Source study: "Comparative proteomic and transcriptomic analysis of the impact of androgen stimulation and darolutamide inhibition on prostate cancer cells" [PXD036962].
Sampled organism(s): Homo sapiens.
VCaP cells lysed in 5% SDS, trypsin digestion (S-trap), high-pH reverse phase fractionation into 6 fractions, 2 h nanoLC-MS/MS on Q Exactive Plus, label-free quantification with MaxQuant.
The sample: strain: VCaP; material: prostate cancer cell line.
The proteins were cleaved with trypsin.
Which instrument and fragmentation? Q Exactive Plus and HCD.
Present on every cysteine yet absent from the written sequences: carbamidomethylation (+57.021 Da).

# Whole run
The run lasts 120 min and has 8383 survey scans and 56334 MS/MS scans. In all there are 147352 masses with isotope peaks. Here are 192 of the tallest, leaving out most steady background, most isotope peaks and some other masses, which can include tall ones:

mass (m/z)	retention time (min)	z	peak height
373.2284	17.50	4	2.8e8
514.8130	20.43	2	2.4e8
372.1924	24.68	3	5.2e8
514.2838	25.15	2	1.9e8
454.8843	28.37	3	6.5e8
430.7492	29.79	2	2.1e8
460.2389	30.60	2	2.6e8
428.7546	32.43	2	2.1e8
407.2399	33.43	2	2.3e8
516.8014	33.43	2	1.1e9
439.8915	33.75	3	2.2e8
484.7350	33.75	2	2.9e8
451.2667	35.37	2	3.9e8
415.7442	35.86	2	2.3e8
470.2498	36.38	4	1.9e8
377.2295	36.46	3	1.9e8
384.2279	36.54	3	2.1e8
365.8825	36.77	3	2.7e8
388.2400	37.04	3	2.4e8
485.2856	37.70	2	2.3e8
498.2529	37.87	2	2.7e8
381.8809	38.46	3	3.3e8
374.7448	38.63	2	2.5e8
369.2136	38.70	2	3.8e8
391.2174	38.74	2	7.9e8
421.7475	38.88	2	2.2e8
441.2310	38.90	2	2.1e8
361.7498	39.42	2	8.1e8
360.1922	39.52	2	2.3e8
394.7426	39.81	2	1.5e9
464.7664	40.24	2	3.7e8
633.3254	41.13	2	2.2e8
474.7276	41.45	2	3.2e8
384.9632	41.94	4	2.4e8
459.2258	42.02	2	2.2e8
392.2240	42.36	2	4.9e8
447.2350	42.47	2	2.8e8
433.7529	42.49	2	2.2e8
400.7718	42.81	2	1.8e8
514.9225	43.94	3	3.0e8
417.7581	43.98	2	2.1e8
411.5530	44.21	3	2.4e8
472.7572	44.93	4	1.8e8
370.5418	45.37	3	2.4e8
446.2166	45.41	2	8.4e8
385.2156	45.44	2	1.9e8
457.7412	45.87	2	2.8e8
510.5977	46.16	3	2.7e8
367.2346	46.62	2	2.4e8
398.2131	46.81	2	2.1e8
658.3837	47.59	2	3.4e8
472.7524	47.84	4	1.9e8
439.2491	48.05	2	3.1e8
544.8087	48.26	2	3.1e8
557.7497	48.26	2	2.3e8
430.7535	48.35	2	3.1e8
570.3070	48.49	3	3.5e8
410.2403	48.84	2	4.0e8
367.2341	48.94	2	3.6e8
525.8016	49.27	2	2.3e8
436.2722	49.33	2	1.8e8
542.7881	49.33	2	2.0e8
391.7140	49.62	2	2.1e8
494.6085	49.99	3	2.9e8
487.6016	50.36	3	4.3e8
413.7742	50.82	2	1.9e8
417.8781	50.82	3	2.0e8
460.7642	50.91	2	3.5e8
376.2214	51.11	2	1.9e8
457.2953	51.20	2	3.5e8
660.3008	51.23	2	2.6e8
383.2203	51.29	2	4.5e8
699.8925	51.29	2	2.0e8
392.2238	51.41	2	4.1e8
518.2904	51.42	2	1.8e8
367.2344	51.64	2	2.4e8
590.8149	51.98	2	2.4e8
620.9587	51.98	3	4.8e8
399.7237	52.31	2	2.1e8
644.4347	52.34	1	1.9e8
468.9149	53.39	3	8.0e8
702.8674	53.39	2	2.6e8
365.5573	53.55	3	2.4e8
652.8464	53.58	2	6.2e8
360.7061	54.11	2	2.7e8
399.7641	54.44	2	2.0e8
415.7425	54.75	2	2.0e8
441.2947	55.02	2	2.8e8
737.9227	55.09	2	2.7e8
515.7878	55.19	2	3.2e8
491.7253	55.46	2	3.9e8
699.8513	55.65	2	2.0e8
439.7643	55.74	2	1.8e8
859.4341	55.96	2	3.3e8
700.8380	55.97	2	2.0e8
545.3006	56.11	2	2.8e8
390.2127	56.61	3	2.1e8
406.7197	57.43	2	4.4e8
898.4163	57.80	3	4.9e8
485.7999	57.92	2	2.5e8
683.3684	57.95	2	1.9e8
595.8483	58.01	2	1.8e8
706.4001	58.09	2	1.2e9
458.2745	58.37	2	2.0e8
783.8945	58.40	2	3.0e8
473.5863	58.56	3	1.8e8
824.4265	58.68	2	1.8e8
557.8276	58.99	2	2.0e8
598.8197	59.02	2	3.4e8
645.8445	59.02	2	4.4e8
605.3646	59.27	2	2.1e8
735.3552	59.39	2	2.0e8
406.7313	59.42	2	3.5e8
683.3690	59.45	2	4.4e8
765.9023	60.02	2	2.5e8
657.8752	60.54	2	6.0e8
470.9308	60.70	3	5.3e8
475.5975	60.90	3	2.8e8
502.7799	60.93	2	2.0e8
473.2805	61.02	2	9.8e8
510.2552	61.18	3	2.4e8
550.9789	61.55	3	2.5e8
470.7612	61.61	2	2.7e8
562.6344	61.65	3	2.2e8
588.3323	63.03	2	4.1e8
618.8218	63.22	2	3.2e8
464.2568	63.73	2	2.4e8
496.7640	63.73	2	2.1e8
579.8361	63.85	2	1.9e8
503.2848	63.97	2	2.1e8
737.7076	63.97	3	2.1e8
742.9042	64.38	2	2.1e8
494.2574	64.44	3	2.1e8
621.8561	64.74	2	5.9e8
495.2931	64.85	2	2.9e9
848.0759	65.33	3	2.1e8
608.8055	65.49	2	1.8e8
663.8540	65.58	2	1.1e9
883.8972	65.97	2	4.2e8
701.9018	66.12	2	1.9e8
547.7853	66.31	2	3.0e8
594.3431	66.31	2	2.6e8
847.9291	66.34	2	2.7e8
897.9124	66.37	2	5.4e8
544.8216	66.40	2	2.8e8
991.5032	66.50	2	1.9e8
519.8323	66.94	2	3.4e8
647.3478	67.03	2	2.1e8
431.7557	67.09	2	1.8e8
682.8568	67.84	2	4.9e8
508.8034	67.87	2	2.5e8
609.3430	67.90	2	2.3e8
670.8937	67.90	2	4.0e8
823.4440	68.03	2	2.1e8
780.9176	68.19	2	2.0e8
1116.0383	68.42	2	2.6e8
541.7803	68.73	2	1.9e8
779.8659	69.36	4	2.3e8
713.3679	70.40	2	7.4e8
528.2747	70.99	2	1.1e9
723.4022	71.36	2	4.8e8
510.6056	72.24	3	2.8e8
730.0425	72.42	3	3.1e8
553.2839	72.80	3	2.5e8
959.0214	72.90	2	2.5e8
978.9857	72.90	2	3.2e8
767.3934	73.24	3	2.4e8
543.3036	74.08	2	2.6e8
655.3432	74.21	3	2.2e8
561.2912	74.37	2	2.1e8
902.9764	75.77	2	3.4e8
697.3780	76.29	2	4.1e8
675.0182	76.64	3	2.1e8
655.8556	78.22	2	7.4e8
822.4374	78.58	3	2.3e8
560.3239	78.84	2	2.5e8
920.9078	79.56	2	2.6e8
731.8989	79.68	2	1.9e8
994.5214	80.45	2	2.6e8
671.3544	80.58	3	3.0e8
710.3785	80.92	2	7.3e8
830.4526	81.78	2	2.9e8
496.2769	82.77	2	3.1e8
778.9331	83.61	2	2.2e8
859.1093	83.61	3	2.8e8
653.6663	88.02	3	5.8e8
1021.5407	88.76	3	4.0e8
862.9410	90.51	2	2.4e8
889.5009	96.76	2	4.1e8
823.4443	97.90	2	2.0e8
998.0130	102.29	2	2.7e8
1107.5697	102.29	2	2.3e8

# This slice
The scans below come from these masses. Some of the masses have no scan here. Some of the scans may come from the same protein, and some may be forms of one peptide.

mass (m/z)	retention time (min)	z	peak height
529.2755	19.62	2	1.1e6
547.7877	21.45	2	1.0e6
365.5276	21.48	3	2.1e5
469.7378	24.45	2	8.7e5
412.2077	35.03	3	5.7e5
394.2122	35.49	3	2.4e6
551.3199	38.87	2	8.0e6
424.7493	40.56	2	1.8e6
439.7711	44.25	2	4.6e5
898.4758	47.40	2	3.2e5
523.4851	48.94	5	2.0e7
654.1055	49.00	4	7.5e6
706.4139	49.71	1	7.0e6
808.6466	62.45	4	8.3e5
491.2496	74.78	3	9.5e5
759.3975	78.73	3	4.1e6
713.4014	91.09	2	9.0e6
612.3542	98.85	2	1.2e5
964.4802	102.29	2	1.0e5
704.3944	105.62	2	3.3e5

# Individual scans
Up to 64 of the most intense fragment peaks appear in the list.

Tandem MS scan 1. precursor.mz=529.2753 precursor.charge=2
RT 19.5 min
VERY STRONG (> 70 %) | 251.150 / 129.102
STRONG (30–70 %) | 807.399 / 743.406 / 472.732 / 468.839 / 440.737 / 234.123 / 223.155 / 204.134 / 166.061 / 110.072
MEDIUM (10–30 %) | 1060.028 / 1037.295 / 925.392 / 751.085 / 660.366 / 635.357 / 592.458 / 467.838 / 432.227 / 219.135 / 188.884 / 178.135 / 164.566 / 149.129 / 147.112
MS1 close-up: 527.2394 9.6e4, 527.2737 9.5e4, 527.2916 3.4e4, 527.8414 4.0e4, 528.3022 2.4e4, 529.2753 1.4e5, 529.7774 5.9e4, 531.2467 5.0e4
Assigned peaks: b2 251.150, y1-H2O 129.102, y7-CH4SO 743.406, y8-CH4SO^2 440.737, imm. H 110.072, y7 807.399, a2 223.155, y2 204.134, y8^2 472.732, y6 660.366, y1 147.112
Putative peptide: LHM(ox)SLQQGK (confidence 99%)
Protein: BAR/IMD domain-containing adapter protein 2 (BAIAP2, Q9UQB8)

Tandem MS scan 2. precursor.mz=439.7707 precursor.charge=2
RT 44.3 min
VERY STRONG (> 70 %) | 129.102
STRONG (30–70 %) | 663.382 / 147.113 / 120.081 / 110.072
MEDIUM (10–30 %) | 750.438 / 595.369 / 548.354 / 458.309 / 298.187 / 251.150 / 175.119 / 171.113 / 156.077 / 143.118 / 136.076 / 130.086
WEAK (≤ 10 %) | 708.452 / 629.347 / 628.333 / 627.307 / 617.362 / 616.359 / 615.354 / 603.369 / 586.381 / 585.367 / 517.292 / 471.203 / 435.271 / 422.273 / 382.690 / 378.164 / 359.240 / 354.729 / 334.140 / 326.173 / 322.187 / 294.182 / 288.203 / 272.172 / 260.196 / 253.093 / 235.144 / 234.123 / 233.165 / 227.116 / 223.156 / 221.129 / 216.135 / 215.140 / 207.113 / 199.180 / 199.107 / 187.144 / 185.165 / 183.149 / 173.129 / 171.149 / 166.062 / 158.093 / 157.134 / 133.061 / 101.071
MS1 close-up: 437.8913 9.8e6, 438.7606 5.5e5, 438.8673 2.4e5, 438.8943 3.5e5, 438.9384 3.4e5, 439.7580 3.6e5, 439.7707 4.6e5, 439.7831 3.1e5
Assigned peaks: y1-H2O 129.102, imm. F 120.081, y1 147.113, y1-NH3 130.086, y6 750.438, y2 260.196, y5-H2O 585.367, y5 603.369
Putative peptide: KFETLLK (confidence 98%)
Protein: tRNA (cytosine(72)-C(5))-methyltransferase NSUN6 (NSUN6, Q8TEA1)
Further peaks fit a co-eluting peptide: AVLHVALR/2 at m/z 439.78, with b2 171.113, y1 175.119, y2 288.203, y3 359.240, y4 458.309, y5 595.369, y6 708.452

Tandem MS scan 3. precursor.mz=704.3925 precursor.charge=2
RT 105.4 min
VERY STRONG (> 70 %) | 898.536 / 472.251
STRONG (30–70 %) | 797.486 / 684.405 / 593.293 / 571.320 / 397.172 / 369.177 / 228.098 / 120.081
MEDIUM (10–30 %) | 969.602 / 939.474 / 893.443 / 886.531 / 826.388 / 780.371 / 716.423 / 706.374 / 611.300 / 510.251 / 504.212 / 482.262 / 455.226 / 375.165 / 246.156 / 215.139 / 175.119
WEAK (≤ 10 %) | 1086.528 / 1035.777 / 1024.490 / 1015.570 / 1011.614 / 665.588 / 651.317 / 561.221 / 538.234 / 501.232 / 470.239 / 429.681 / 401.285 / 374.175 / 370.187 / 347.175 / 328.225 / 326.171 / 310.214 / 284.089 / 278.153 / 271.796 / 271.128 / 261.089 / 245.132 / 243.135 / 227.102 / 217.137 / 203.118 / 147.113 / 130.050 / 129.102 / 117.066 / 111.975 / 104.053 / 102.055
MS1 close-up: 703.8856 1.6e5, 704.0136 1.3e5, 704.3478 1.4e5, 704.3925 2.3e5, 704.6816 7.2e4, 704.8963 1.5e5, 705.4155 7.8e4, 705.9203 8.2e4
Assigned peaks: y8 898.536, y4 472.251, a4 369.177, b6-H2O 593.293, y6 684.405, y5 571.320, b4 397.172, y7 797.486, y2 246.156, b6 611.300, y1 175.119, b7-H2O 706.374, y4-NH3 455.226, b5 510.251, int IT 215.139, a5 482.262, int LIT 328.225, b3 284.089, y9 1011.614, int PE 227.102, int VPE 326.171, a1 102.055, int LVP 310.214
Putative peptide: EGD(-h2o)LITLLVPEAR (confidence 75%) or E(-h2o)GDLITLLVPEAR (confidence 10%) or anything else (confidence 15%)
Positional isomers that this scan does not fully resolve.
Protein: BAR/IMD domain-containing adapter protein 2 (BAIAP2, Q9UQB8)

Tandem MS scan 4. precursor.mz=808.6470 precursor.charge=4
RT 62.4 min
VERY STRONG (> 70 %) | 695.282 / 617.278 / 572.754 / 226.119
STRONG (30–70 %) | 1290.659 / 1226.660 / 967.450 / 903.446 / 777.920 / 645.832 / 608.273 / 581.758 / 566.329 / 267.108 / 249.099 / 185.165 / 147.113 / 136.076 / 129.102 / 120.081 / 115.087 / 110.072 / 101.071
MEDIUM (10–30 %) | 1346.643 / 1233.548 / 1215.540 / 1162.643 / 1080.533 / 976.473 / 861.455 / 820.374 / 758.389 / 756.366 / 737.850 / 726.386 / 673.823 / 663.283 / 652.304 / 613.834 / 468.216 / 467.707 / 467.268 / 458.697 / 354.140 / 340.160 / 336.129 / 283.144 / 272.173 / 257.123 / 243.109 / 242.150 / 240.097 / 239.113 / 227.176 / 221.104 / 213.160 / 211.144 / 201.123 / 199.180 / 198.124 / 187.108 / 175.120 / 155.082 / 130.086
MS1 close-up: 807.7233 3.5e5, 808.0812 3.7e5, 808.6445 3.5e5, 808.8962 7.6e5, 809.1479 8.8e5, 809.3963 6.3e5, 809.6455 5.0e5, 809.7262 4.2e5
Assigned peaks: b12^2 617.278, int PQ 226.119, b11-H2O^2 572.754, y10-CH4SO 1226.660, imm. Q 101.071, b2 267.108, y10 1290.659, imm. H 110.072, b12-H2O^2 608.273, imm. F 120.081, y1-H2O 129.102, y7 967.450, b2-H2O 249.099, y1 147.113, b11^2 581.758, y10^2 645.832, y7-CH4SO 903.446, int LI-CO 199.180, y1-NH3 130.086, y12^2 758.389, y10-CH4SO^2 613.834, y8 1080.533, b14^2 737.850, b12 1233.548, b13^2 673.823, b9-H2O^2 458.697, y12-CH4SO^2 726.386, int SL 201.123, b13 1346.643, b3 354.140, int LQ 242.150, int QQ 257.123, int QNP 340.160, a2 239.113, int PL 211.144, int PQ-CO 198.124, b3-H2O 336.129, b12-H2O 1215.540, int QN 243.109, b9^2 467.707, y6 820.374, int LI 227.176
Putative peptide: EHSSLGHADLDALQQNPQPLIFHM(ox)EM(ox)LK (confidence 90%)
Protein: AH receptor-interacting protein (AIP, O00170)

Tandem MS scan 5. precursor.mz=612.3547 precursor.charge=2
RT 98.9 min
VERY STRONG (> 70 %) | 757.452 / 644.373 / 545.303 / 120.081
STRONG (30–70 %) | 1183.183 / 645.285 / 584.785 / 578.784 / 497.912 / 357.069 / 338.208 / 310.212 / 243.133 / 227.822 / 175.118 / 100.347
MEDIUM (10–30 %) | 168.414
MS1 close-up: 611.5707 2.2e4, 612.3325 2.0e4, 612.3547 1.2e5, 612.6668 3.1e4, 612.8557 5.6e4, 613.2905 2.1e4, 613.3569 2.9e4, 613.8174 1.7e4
Assigned peaks: y4 545.303, y6 757.452, y5 644.373, b3 338.208, int LE 243.133, y1 175.118, a3 310.212
Putative peptide: (pyro)-QLLELVELQR (confidence 99%)
Protein: 3'-5' exoribonuclease HELZ2 (HELZ2, Q9BYK8)

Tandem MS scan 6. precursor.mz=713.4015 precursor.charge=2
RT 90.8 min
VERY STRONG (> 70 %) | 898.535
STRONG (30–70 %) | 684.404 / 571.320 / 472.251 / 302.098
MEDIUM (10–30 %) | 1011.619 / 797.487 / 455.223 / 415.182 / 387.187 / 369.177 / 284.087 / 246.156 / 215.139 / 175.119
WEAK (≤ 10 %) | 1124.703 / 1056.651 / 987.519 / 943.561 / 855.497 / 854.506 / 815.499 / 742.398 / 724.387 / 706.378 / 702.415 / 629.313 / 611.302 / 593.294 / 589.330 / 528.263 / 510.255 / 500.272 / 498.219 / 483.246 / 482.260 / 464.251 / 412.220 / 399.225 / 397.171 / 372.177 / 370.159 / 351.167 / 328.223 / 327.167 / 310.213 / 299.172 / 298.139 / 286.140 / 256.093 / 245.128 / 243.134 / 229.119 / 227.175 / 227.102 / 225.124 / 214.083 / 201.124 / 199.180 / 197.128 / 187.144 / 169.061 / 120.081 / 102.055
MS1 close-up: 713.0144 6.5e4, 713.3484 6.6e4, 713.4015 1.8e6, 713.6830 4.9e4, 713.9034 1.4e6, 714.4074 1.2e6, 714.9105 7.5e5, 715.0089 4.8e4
Assigned peaks: y8 898.535, y6 684.404, y4 472.251, b3 302.098, y5 571.320, y7 797.487, y9 1011.619, y2 246.156, b3-H2O 284.087, a4 387.187, b4 415.182, y4-NH3 455.223, y1 175.119, int IT 215.139, b6-H2O 611.302, b4-H2O 397.171, a5 500.272, int LIT 328.223, int GDL 286.140, b7-H2O 724.387, int LI-CO 199.180, int VP 197.128, int LVP 310.213, b6 629.313, b5 528.263, b2-H2O 169.061, y10 1124.703, a1 102.055, int PE 227.102, b5-H2O 510.255, int DL 229.119, int PEA 298.139, int LI 227.175, b7 742.398, int GDLI 399.225, int IT-CO 187.144, int DL-CO 201.124
Putative peptide: EGDLITLLVPEAR (confidence 99%)
Protein: BAR/IMD domain-containing adapter protein 2 (BAIAP2, Q9UQB8)

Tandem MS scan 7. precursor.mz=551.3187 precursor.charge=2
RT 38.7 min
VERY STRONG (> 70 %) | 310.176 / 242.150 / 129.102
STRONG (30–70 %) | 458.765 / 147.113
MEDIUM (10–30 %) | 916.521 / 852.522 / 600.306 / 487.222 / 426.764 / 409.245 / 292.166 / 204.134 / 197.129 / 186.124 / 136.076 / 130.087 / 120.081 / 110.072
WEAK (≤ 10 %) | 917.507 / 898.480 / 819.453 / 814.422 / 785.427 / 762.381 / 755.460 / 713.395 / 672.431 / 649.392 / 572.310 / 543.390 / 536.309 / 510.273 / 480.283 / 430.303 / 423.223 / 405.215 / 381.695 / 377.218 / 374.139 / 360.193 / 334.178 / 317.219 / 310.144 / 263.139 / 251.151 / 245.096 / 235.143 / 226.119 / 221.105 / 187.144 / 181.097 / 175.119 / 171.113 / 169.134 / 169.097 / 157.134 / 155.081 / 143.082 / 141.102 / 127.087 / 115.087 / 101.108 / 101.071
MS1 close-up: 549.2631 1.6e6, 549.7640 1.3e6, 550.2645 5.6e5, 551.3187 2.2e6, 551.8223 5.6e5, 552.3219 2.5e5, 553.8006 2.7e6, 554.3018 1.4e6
Assigned peaks: y1-H2O 129.102, y1 147.113, y8^2 458.765, y2 204.134, b2 186.124, y8-CH4SO 852.522, y1-NH3 130.087, int PM(ox)EL 487.222, int PM(ox)ELI 600.306, y8 916.521, y8-CH4SO^2 426.764, int PM(ox)E 374.139, y3 317.219, y6 672.431, int PM(ox)ELII 713.395, b2-NH3 169.097, b7 785.427, imm. K 101.108, y4 430.303, y5 543.390
Putative peptide: GKPM(ox)ELIIGK (confidence 99%)
Protein: AH receptor-interacting protein (AIP, O00170)

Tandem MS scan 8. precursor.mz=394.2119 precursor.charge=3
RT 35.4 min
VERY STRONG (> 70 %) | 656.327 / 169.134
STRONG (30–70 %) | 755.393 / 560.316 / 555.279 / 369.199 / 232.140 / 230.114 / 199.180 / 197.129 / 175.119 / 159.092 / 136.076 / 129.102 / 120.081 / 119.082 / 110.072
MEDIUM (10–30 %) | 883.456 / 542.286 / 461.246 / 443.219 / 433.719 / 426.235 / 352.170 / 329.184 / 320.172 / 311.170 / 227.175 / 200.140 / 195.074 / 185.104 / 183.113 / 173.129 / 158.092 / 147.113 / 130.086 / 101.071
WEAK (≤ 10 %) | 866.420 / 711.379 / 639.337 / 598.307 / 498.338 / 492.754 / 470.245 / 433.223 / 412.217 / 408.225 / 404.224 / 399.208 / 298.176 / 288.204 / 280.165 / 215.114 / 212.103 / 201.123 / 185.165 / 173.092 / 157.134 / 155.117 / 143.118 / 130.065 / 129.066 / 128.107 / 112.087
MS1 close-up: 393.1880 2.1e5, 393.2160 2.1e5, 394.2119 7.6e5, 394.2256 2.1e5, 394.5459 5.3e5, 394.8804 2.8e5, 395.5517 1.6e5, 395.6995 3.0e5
Assigned peaks: a2 169.134, y5 656.327, y3 369.199, y6 755.393, int TQ 230.114, y1 175.119, y4 555.279, imm. H 110.072, imm. W 159.092, y2 232.140, b2 197.129, b4 426.235, imm. Q 101.071, int VT-H2O 183.113, int VT-CO 173.129, int VTQ-H2O 311.170, y7-NH3^2 433.719, y1-NH3 158.092, y9^2 542.286, y3^2 185.104, int VTQ 329.184, y7 883.456, y3-NH3 352.170, int VT 201.123, y7-H2O^2 433.223, y7-NH3 866.420, b3 298.176, imm. R-NH3 112.087, int TQ-H2O 212.103, y8^2 492.754, b3-H2O 280.165, b4-H2O 408.225, y2-NH3 215.114
Putative peptide: PVTQVTWHGR (confidence 99%)
Protein: Ribosome biogenesis protein BOP1 (BOP1, Q14137)

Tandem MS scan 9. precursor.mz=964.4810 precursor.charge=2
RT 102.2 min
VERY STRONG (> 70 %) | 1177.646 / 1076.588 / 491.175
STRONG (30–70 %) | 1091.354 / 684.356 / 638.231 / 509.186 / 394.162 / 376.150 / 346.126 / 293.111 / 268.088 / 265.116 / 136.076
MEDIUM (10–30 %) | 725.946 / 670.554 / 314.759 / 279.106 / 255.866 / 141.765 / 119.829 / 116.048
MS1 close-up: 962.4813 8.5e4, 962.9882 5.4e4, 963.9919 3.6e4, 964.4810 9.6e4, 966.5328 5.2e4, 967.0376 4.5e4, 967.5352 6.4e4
Assigned peaks: b4-H2O 491.175, y10 1076.588, y11 1177.646, b5 638.231, b3 394.162, b2 293.111, b3-H2O 376.150, a2 265.116, imm. Y 136.076, int TDE 346.126, b4 509.186
Putative peptide: (fo)-TYTDELTPIESAVSVFK (confidence 40%) or anything else (confidence 60%)
Protein: NADH dehydrogenase [ubiquinone] iron-sulfur protein 3, mitochondrial (NDUFS3, O75489), if the peptide is right

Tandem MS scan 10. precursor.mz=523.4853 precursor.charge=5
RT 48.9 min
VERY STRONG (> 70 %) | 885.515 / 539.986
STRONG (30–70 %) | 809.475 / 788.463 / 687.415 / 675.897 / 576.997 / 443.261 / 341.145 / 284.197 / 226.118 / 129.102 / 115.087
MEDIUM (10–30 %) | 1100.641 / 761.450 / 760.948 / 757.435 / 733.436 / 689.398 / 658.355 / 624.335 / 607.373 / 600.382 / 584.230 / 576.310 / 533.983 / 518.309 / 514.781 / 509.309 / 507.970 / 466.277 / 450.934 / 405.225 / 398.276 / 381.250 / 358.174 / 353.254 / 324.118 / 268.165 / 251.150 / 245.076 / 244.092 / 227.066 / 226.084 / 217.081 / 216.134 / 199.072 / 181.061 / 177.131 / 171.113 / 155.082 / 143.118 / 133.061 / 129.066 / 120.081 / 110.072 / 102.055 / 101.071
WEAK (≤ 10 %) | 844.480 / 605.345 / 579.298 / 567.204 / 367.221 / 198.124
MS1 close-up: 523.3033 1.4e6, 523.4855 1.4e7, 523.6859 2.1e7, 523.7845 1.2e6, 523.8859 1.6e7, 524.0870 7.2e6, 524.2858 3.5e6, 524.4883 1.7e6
Assigned peaks: y15^3 539.986, y8 885.515, y15^2 809.475, y1-H2O 129.102, y8^2 443.261, y6 687.415, int PQD 341.145, int PQ 226.118, b3 284.197, y7 788.463, y12^2 675.897, imm. H 110.072, int QD 244.092, b2 171.113, imm. Q 101.071, int DE-H2O 227.066, int DE-CO 217.081, int GLP 268.165, int LH 251.150, b4 381.250, imm. E 102.055, y5 600.382, int PGLHL 518.309, int PGLH 405.225, y10 1100.641, int PG 155.082, y11^2 607.373, b5 509.309, y12^3 450.934, a2 143.118, int DE 245.076, a4 353.254, y14^2 iso1 761.450, y14^2 760.948, int SK 216.134, int PQDQD 584.230, int HLSK 466.277, b6 624.335, int PGLHLS 605.345, int PQ-CO 198.124
Putative peptide: LGLPQDQDEPGLHLSKPTSSIRPK (confidence 99%)
Protein: Specifically androgen-regulated gene protein (SARG, Q9BW04)

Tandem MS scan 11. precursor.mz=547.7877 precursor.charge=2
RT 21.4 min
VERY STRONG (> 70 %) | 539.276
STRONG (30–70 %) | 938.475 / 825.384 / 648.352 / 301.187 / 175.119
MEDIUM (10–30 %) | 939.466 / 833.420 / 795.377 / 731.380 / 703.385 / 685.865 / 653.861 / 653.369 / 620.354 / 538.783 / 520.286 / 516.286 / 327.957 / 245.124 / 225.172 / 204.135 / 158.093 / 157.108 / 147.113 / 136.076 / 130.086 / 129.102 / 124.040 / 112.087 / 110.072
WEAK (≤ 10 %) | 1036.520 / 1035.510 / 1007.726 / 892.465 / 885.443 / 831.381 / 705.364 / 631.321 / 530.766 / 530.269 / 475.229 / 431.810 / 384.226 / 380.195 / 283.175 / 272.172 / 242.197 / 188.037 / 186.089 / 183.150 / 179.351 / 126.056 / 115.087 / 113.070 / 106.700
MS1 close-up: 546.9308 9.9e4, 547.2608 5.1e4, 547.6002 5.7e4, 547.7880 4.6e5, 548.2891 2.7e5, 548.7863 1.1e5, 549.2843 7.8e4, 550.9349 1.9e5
Assigned peaks: prec-NH3^2 539.276, b5 648.352, y1 175.119, y8 938.475, y7 825.384, y1-NH3 158.093, prec-H2O^2 538.783, y2-NH3 245.124, b4 520.286, imm. Y 136.076, b7 833.420, imm. R-NH3 112.087, y1-H2O 157.108, a5 620.354, b6 705.364, a2 242.197, int QG 186.089, b5-NH3 631.321
Putative peptide: RLSYQGQSR (confidence 99%)
Protein: Specifically androgen-regulated gene protein (SARG, Q9BW04)

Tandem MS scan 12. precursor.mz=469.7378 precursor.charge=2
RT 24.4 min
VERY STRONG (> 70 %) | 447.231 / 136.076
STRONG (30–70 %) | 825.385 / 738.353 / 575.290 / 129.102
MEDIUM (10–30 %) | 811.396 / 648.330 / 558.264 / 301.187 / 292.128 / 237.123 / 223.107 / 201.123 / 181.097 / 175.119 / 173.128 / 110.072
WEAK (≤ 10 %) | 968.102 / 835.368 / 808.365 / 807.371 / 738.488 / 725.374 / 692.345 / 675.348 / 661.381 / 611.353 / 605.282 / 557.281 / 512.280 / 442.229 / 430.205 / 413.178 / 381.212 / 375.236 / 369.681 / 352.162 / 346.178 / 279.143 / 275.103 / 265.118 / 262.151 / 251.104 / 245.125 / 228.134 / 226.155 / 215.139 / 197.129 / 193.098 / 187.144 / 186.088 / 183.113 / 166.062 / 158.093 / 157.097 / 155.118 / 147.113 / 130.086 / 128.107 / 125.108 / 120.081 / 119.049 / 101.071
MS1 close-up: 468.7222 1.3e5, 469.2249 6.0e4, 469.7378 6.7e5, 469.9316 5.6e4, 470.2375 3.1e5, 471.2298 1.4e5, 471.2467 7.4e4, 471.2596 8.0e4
Assigned peaks: imm. Y 136.076, y4 447.231, y7 825.385, y6 738.353, y5 575.290, a2 173.128, y5-NH3 558.264, y1 175.119, b2 201.123, int SY-CO 223.107, int YQ 292.128, imm. Q 101.071, y7-NH3 808.365, y2 262.151, y4-NH3 430.205, y7-H2O 807.371, b3-H2O 346.178, y6^2 369.681, y5-H2O^2 279.143, y2-NH3 245.125, y5-H2O 557.281, y1-NH3 158.093, b2-H2O 183.113, int SY 251.104, int QG 186.088
Putative peptide: LSYQGQSR (confidence 99%)
Protein: Specifically androgen-regulated gene protein (SARG, Q9BW04)

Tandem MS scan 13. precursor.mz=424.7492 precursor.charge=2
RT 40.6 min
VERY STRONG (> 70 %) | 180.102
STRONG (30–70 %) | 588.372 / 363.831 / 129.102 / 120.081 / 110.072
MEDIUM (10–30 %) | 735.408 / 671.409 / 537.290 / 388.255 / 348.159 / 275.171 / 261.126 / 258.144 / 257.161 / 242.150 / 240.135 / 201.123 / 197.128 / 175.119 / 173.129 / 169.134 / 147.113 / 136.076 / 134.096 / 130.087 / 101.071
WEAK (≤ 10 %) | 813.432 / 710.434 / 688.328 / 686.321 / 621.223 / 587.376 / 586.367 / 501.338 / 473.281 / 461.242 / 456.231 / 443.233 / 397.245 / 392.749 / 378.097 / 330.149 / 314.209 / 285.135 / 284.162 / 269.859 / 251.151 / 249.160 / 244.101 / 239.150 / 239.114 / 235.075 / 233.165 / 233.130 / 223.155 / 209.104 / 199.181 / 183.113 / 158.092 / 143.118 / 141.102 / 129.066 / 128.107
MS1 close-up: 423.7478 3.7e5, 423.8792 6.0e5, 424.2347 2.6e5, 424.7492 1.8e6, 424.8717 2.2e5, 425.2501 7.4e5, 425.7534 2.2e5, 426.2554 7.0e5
Assigned peaks: y1-H2O 129.102, y5 588.372, y2-NH3 258.144, y1 147.113, y2 275.171, y1-NH3 130.087, y3 388.255, y2-H2O 257.161, y6 735.408, y6-CH4SO 671.409, b3 348.159, imm. Q 101.071, b2 261.126, b2-CH4SO 197.128, b4 461.242, a2 233.130, b4-H2O 443.233, int SLI 314.209, b3-H2O 330.149, prec-CH4SO^2 392.749, y4 501.338, b3-CH4SO 284.162, b4-CH4SO 397.245
Putative peptide: LM(ox)SLIQK (confidence 99%)
Protein: Xaa-Pro aminopeptidase 3 (XPNPEP3, Q9NQH7)

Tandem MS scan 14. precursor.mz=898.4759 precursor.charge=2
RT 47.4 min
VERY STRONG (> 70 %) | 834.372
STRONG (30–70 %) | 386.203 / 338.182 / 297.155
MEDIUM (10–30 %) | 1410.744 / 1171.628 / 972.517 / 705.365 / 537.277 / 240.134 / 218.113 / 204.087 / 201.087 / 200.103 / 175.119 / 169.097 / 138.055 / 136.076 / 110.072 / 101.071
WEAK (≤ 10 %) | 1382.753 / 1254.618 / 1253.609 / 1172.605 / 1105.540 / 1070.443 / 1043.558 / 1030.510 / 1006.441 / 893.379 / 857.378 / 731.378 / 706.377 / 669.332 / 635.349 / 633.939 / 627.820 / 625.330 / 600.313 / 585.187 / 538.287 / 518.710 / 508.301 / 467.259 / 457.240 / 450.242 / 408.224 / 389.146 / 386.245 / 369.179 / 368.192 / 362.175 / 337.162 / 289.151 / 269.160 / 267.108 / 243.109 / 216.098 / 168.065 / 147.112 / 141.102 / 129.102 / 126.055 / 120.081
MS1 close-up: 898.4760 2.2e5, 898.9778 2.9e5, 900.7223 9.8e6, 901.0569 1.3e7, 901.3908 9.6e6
Assigned peaks: y4 386.203, int HLS 338.182, int AQP 297.155, y2 218.113, b2 200.103, b12 1171.628, b15 1410.744, y2-NH3 201.087, b7 705.365, imm. H 110.072, imm. Q 101.071, b5 537.277, int PAA 240.134, b10 972.517, y5 457.240, b11 1043.558, b3 337.162, y7 625.330, int PGLAQ 467.259, b4 450.242, y4-NH3 369.179, y4-H2O 368.192, y3 289.151, int PAAPA 408.224, a15 1382.753
Putative peptide: AQHLSPAPGLAQPAAPAQA (confidence 99%)
Protein: Specifically androgen-regulated gene protein (SARG, Q9BW04)

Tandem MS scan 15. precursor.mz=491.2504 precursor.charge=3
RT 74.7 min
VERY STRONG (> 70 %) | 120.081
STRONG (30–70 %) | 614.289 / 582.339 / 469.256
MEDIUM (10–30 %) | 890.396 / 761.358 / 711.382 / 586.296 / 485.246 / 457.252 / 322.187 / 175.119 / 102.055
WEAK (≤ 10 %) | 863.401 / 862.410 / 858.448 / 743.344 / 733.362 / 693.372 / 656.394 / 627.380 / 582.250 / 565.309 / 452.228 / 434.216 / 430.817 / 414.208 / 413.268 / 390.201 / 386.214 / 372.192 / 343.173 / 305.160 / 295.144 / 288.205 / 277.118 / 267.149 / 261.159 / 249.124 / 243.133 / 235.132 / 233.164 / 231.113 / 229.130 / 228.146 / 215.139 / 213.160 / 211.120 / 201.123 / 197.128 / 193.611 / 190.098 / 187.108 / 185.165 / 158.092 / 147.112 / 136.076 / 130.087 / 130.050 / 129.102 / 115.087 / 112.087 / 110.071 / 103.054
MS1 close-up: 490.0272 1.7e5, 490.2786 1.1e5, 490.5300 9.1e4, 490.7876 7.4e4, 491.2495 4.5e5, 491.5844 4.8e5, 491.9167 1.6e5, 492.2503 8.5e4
Assigned peaks: imm. F 120.081, b6 614.289, y3 469.256, y4 582.339, b5 485.246, imm. E 102.055, y1 175.119, y5 711.382, a6 586.296, y2 322.187, b8 890.396, b7 761.358, a5 457.252, y2-NH3 305.160, y5-H2O 693.372, y6 858.448, a7 733.362, a8 862.410, b4 414.208, int EF-CO 249.124, int EF 277.118, y3-NH3 452.228, int FF-CO 267.149, b3 343.173, int LF-CO 233.164, int LF 261.159, y1-NH3 158.092, int EL-CO 215.139, b2 228.146, int EL 243.133, b7-H2O 743.344, int FF 295.144, a4 386.214, int FEL 390.201, imm. R-NH3 112.087, y4-NH3 565.309, y3^2 235.132, b2-NH3 211.120, int FEL-H2O 372.192
Putative peptide: ARDAAEFELFFR (confidence 99%)
Protein: Nicotinate phosphoribosyltransferase (NAPRT, Q6XQN6)

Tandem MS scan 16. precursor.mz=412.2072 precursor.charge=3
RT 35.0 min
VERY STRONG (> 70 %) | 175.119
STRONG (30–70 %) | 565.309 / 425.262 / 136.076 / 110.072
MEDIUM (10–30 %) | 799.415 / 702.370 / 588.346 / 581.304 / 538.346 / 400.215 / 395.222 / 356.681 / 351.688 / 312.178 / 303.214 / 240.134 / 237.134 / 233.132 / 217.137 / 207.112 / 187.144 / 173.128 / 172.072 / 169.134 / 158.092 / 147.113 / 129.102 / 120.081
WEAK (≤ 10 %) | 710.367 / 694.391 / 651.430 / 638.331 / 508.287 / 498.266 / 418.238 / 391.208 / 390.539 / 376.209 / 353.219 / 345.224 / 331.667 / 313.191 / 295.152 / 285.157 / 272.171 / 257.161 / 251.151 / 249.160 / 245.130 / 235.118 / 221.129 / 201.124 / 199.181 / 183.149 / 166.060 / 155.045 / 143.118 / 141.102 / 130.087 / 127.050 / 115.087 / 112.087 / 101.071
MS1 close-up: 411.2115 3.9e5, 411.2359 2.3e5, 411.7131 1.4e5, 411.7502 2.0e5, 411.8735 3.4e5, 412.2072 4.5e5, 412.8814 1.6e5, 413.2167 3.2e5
Assigned peaks: y1 175.119, imm. H 110.072, y5 565.309, imm. Y 136.076, y6^2 351.688, a2 233.132, y6 702.370, y7^2 400.215, y7 799.415, y1-NH3 158.092, y4 508.287, y3 345.224, imm. R-NH3 112.087, prec-CH4SO^3 390.539
Putative peptide: M(ox)ISSPHGYGIR via the M+1 peak (confidence 99%)
Protein: DDB1- and CUL4-associated factor 10 (DCAF10, Q5QP82)

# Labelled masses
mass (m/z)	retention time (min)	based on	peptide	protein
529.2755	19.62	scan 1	LHM(ox)SLQQGK	BAIAP2
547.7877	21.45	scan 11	RLSYQGQSR	SARG
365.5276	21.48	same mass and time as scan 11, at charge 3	RLSYQGQSR	SARG
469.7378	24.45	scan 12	LSYQGQSR	SARG
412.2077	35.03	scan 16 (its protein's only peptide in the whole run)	M(ox)ISSPHGYGIR via the M+1 peak	DCAF10 (rests on one peptide)
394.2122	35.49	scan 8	PVTQVTWHGR	BOP1
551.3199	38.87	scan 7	GKPM(ox)ELIIGK	AIP
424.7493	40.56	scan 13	LM(ox)SLIQK	XPNPEP3
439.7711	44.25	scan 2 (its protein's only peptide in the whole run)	KFETLLK	NSUN6 (rests on one peptide)
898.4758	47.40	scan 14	AQHLSPAPGLAQPAAPAQA	SARG
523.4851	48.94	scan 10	LGLPQDQDEPGLHLSKPTSSIRPK	SARG
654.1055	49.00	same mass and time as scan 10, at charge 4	LGLPQDQDEPGLHLSKPTSSIRPK	SARG
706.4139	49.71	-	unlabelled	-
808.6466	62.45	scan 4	EHSSLGHADLDALQQNPQPLIFHM(ox)EM(ox)LK	AIP
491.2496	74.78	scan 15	ARDAAEFELFFR	NAPRT
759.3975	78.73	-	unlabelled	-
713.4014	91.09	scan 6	EGDLITLLVPEAR	BAIAP2
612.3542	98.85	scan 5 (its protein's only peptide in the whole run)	(pyro)-QLLELVELQR	HELZ2 (rests on one peptide)
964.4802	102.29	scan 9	(fo)-TYTDELTPIESAVSVFK (only a guess)	NDUFS3, if the peptide is right
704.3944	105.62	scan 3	EGD(-h2o)LITLLVPEAR (site uncertain)	BAIAP2

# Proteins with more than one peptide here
- Scans 1, 3 and 6: 2 peptides of BAR/IMD domain-containing adapter protein 2 (BAIAP2, Q9UQB8). These scans cover residues 398-410 and 443-451 of its 552 residues.
- Scans 4 and 7: 2 peptides of AH receptor-interacting protein (AIP, O00170). These scans cover residues 57-66 and 129-156 of its 330 residues.
- Scans 10, 11, 12 and 14: 4 peptides of Specifically androgen-regulated gene protein (SARG, Q9BW04). These scans cover residues 354-377, 381-399 and 558-566 of its 601 residues.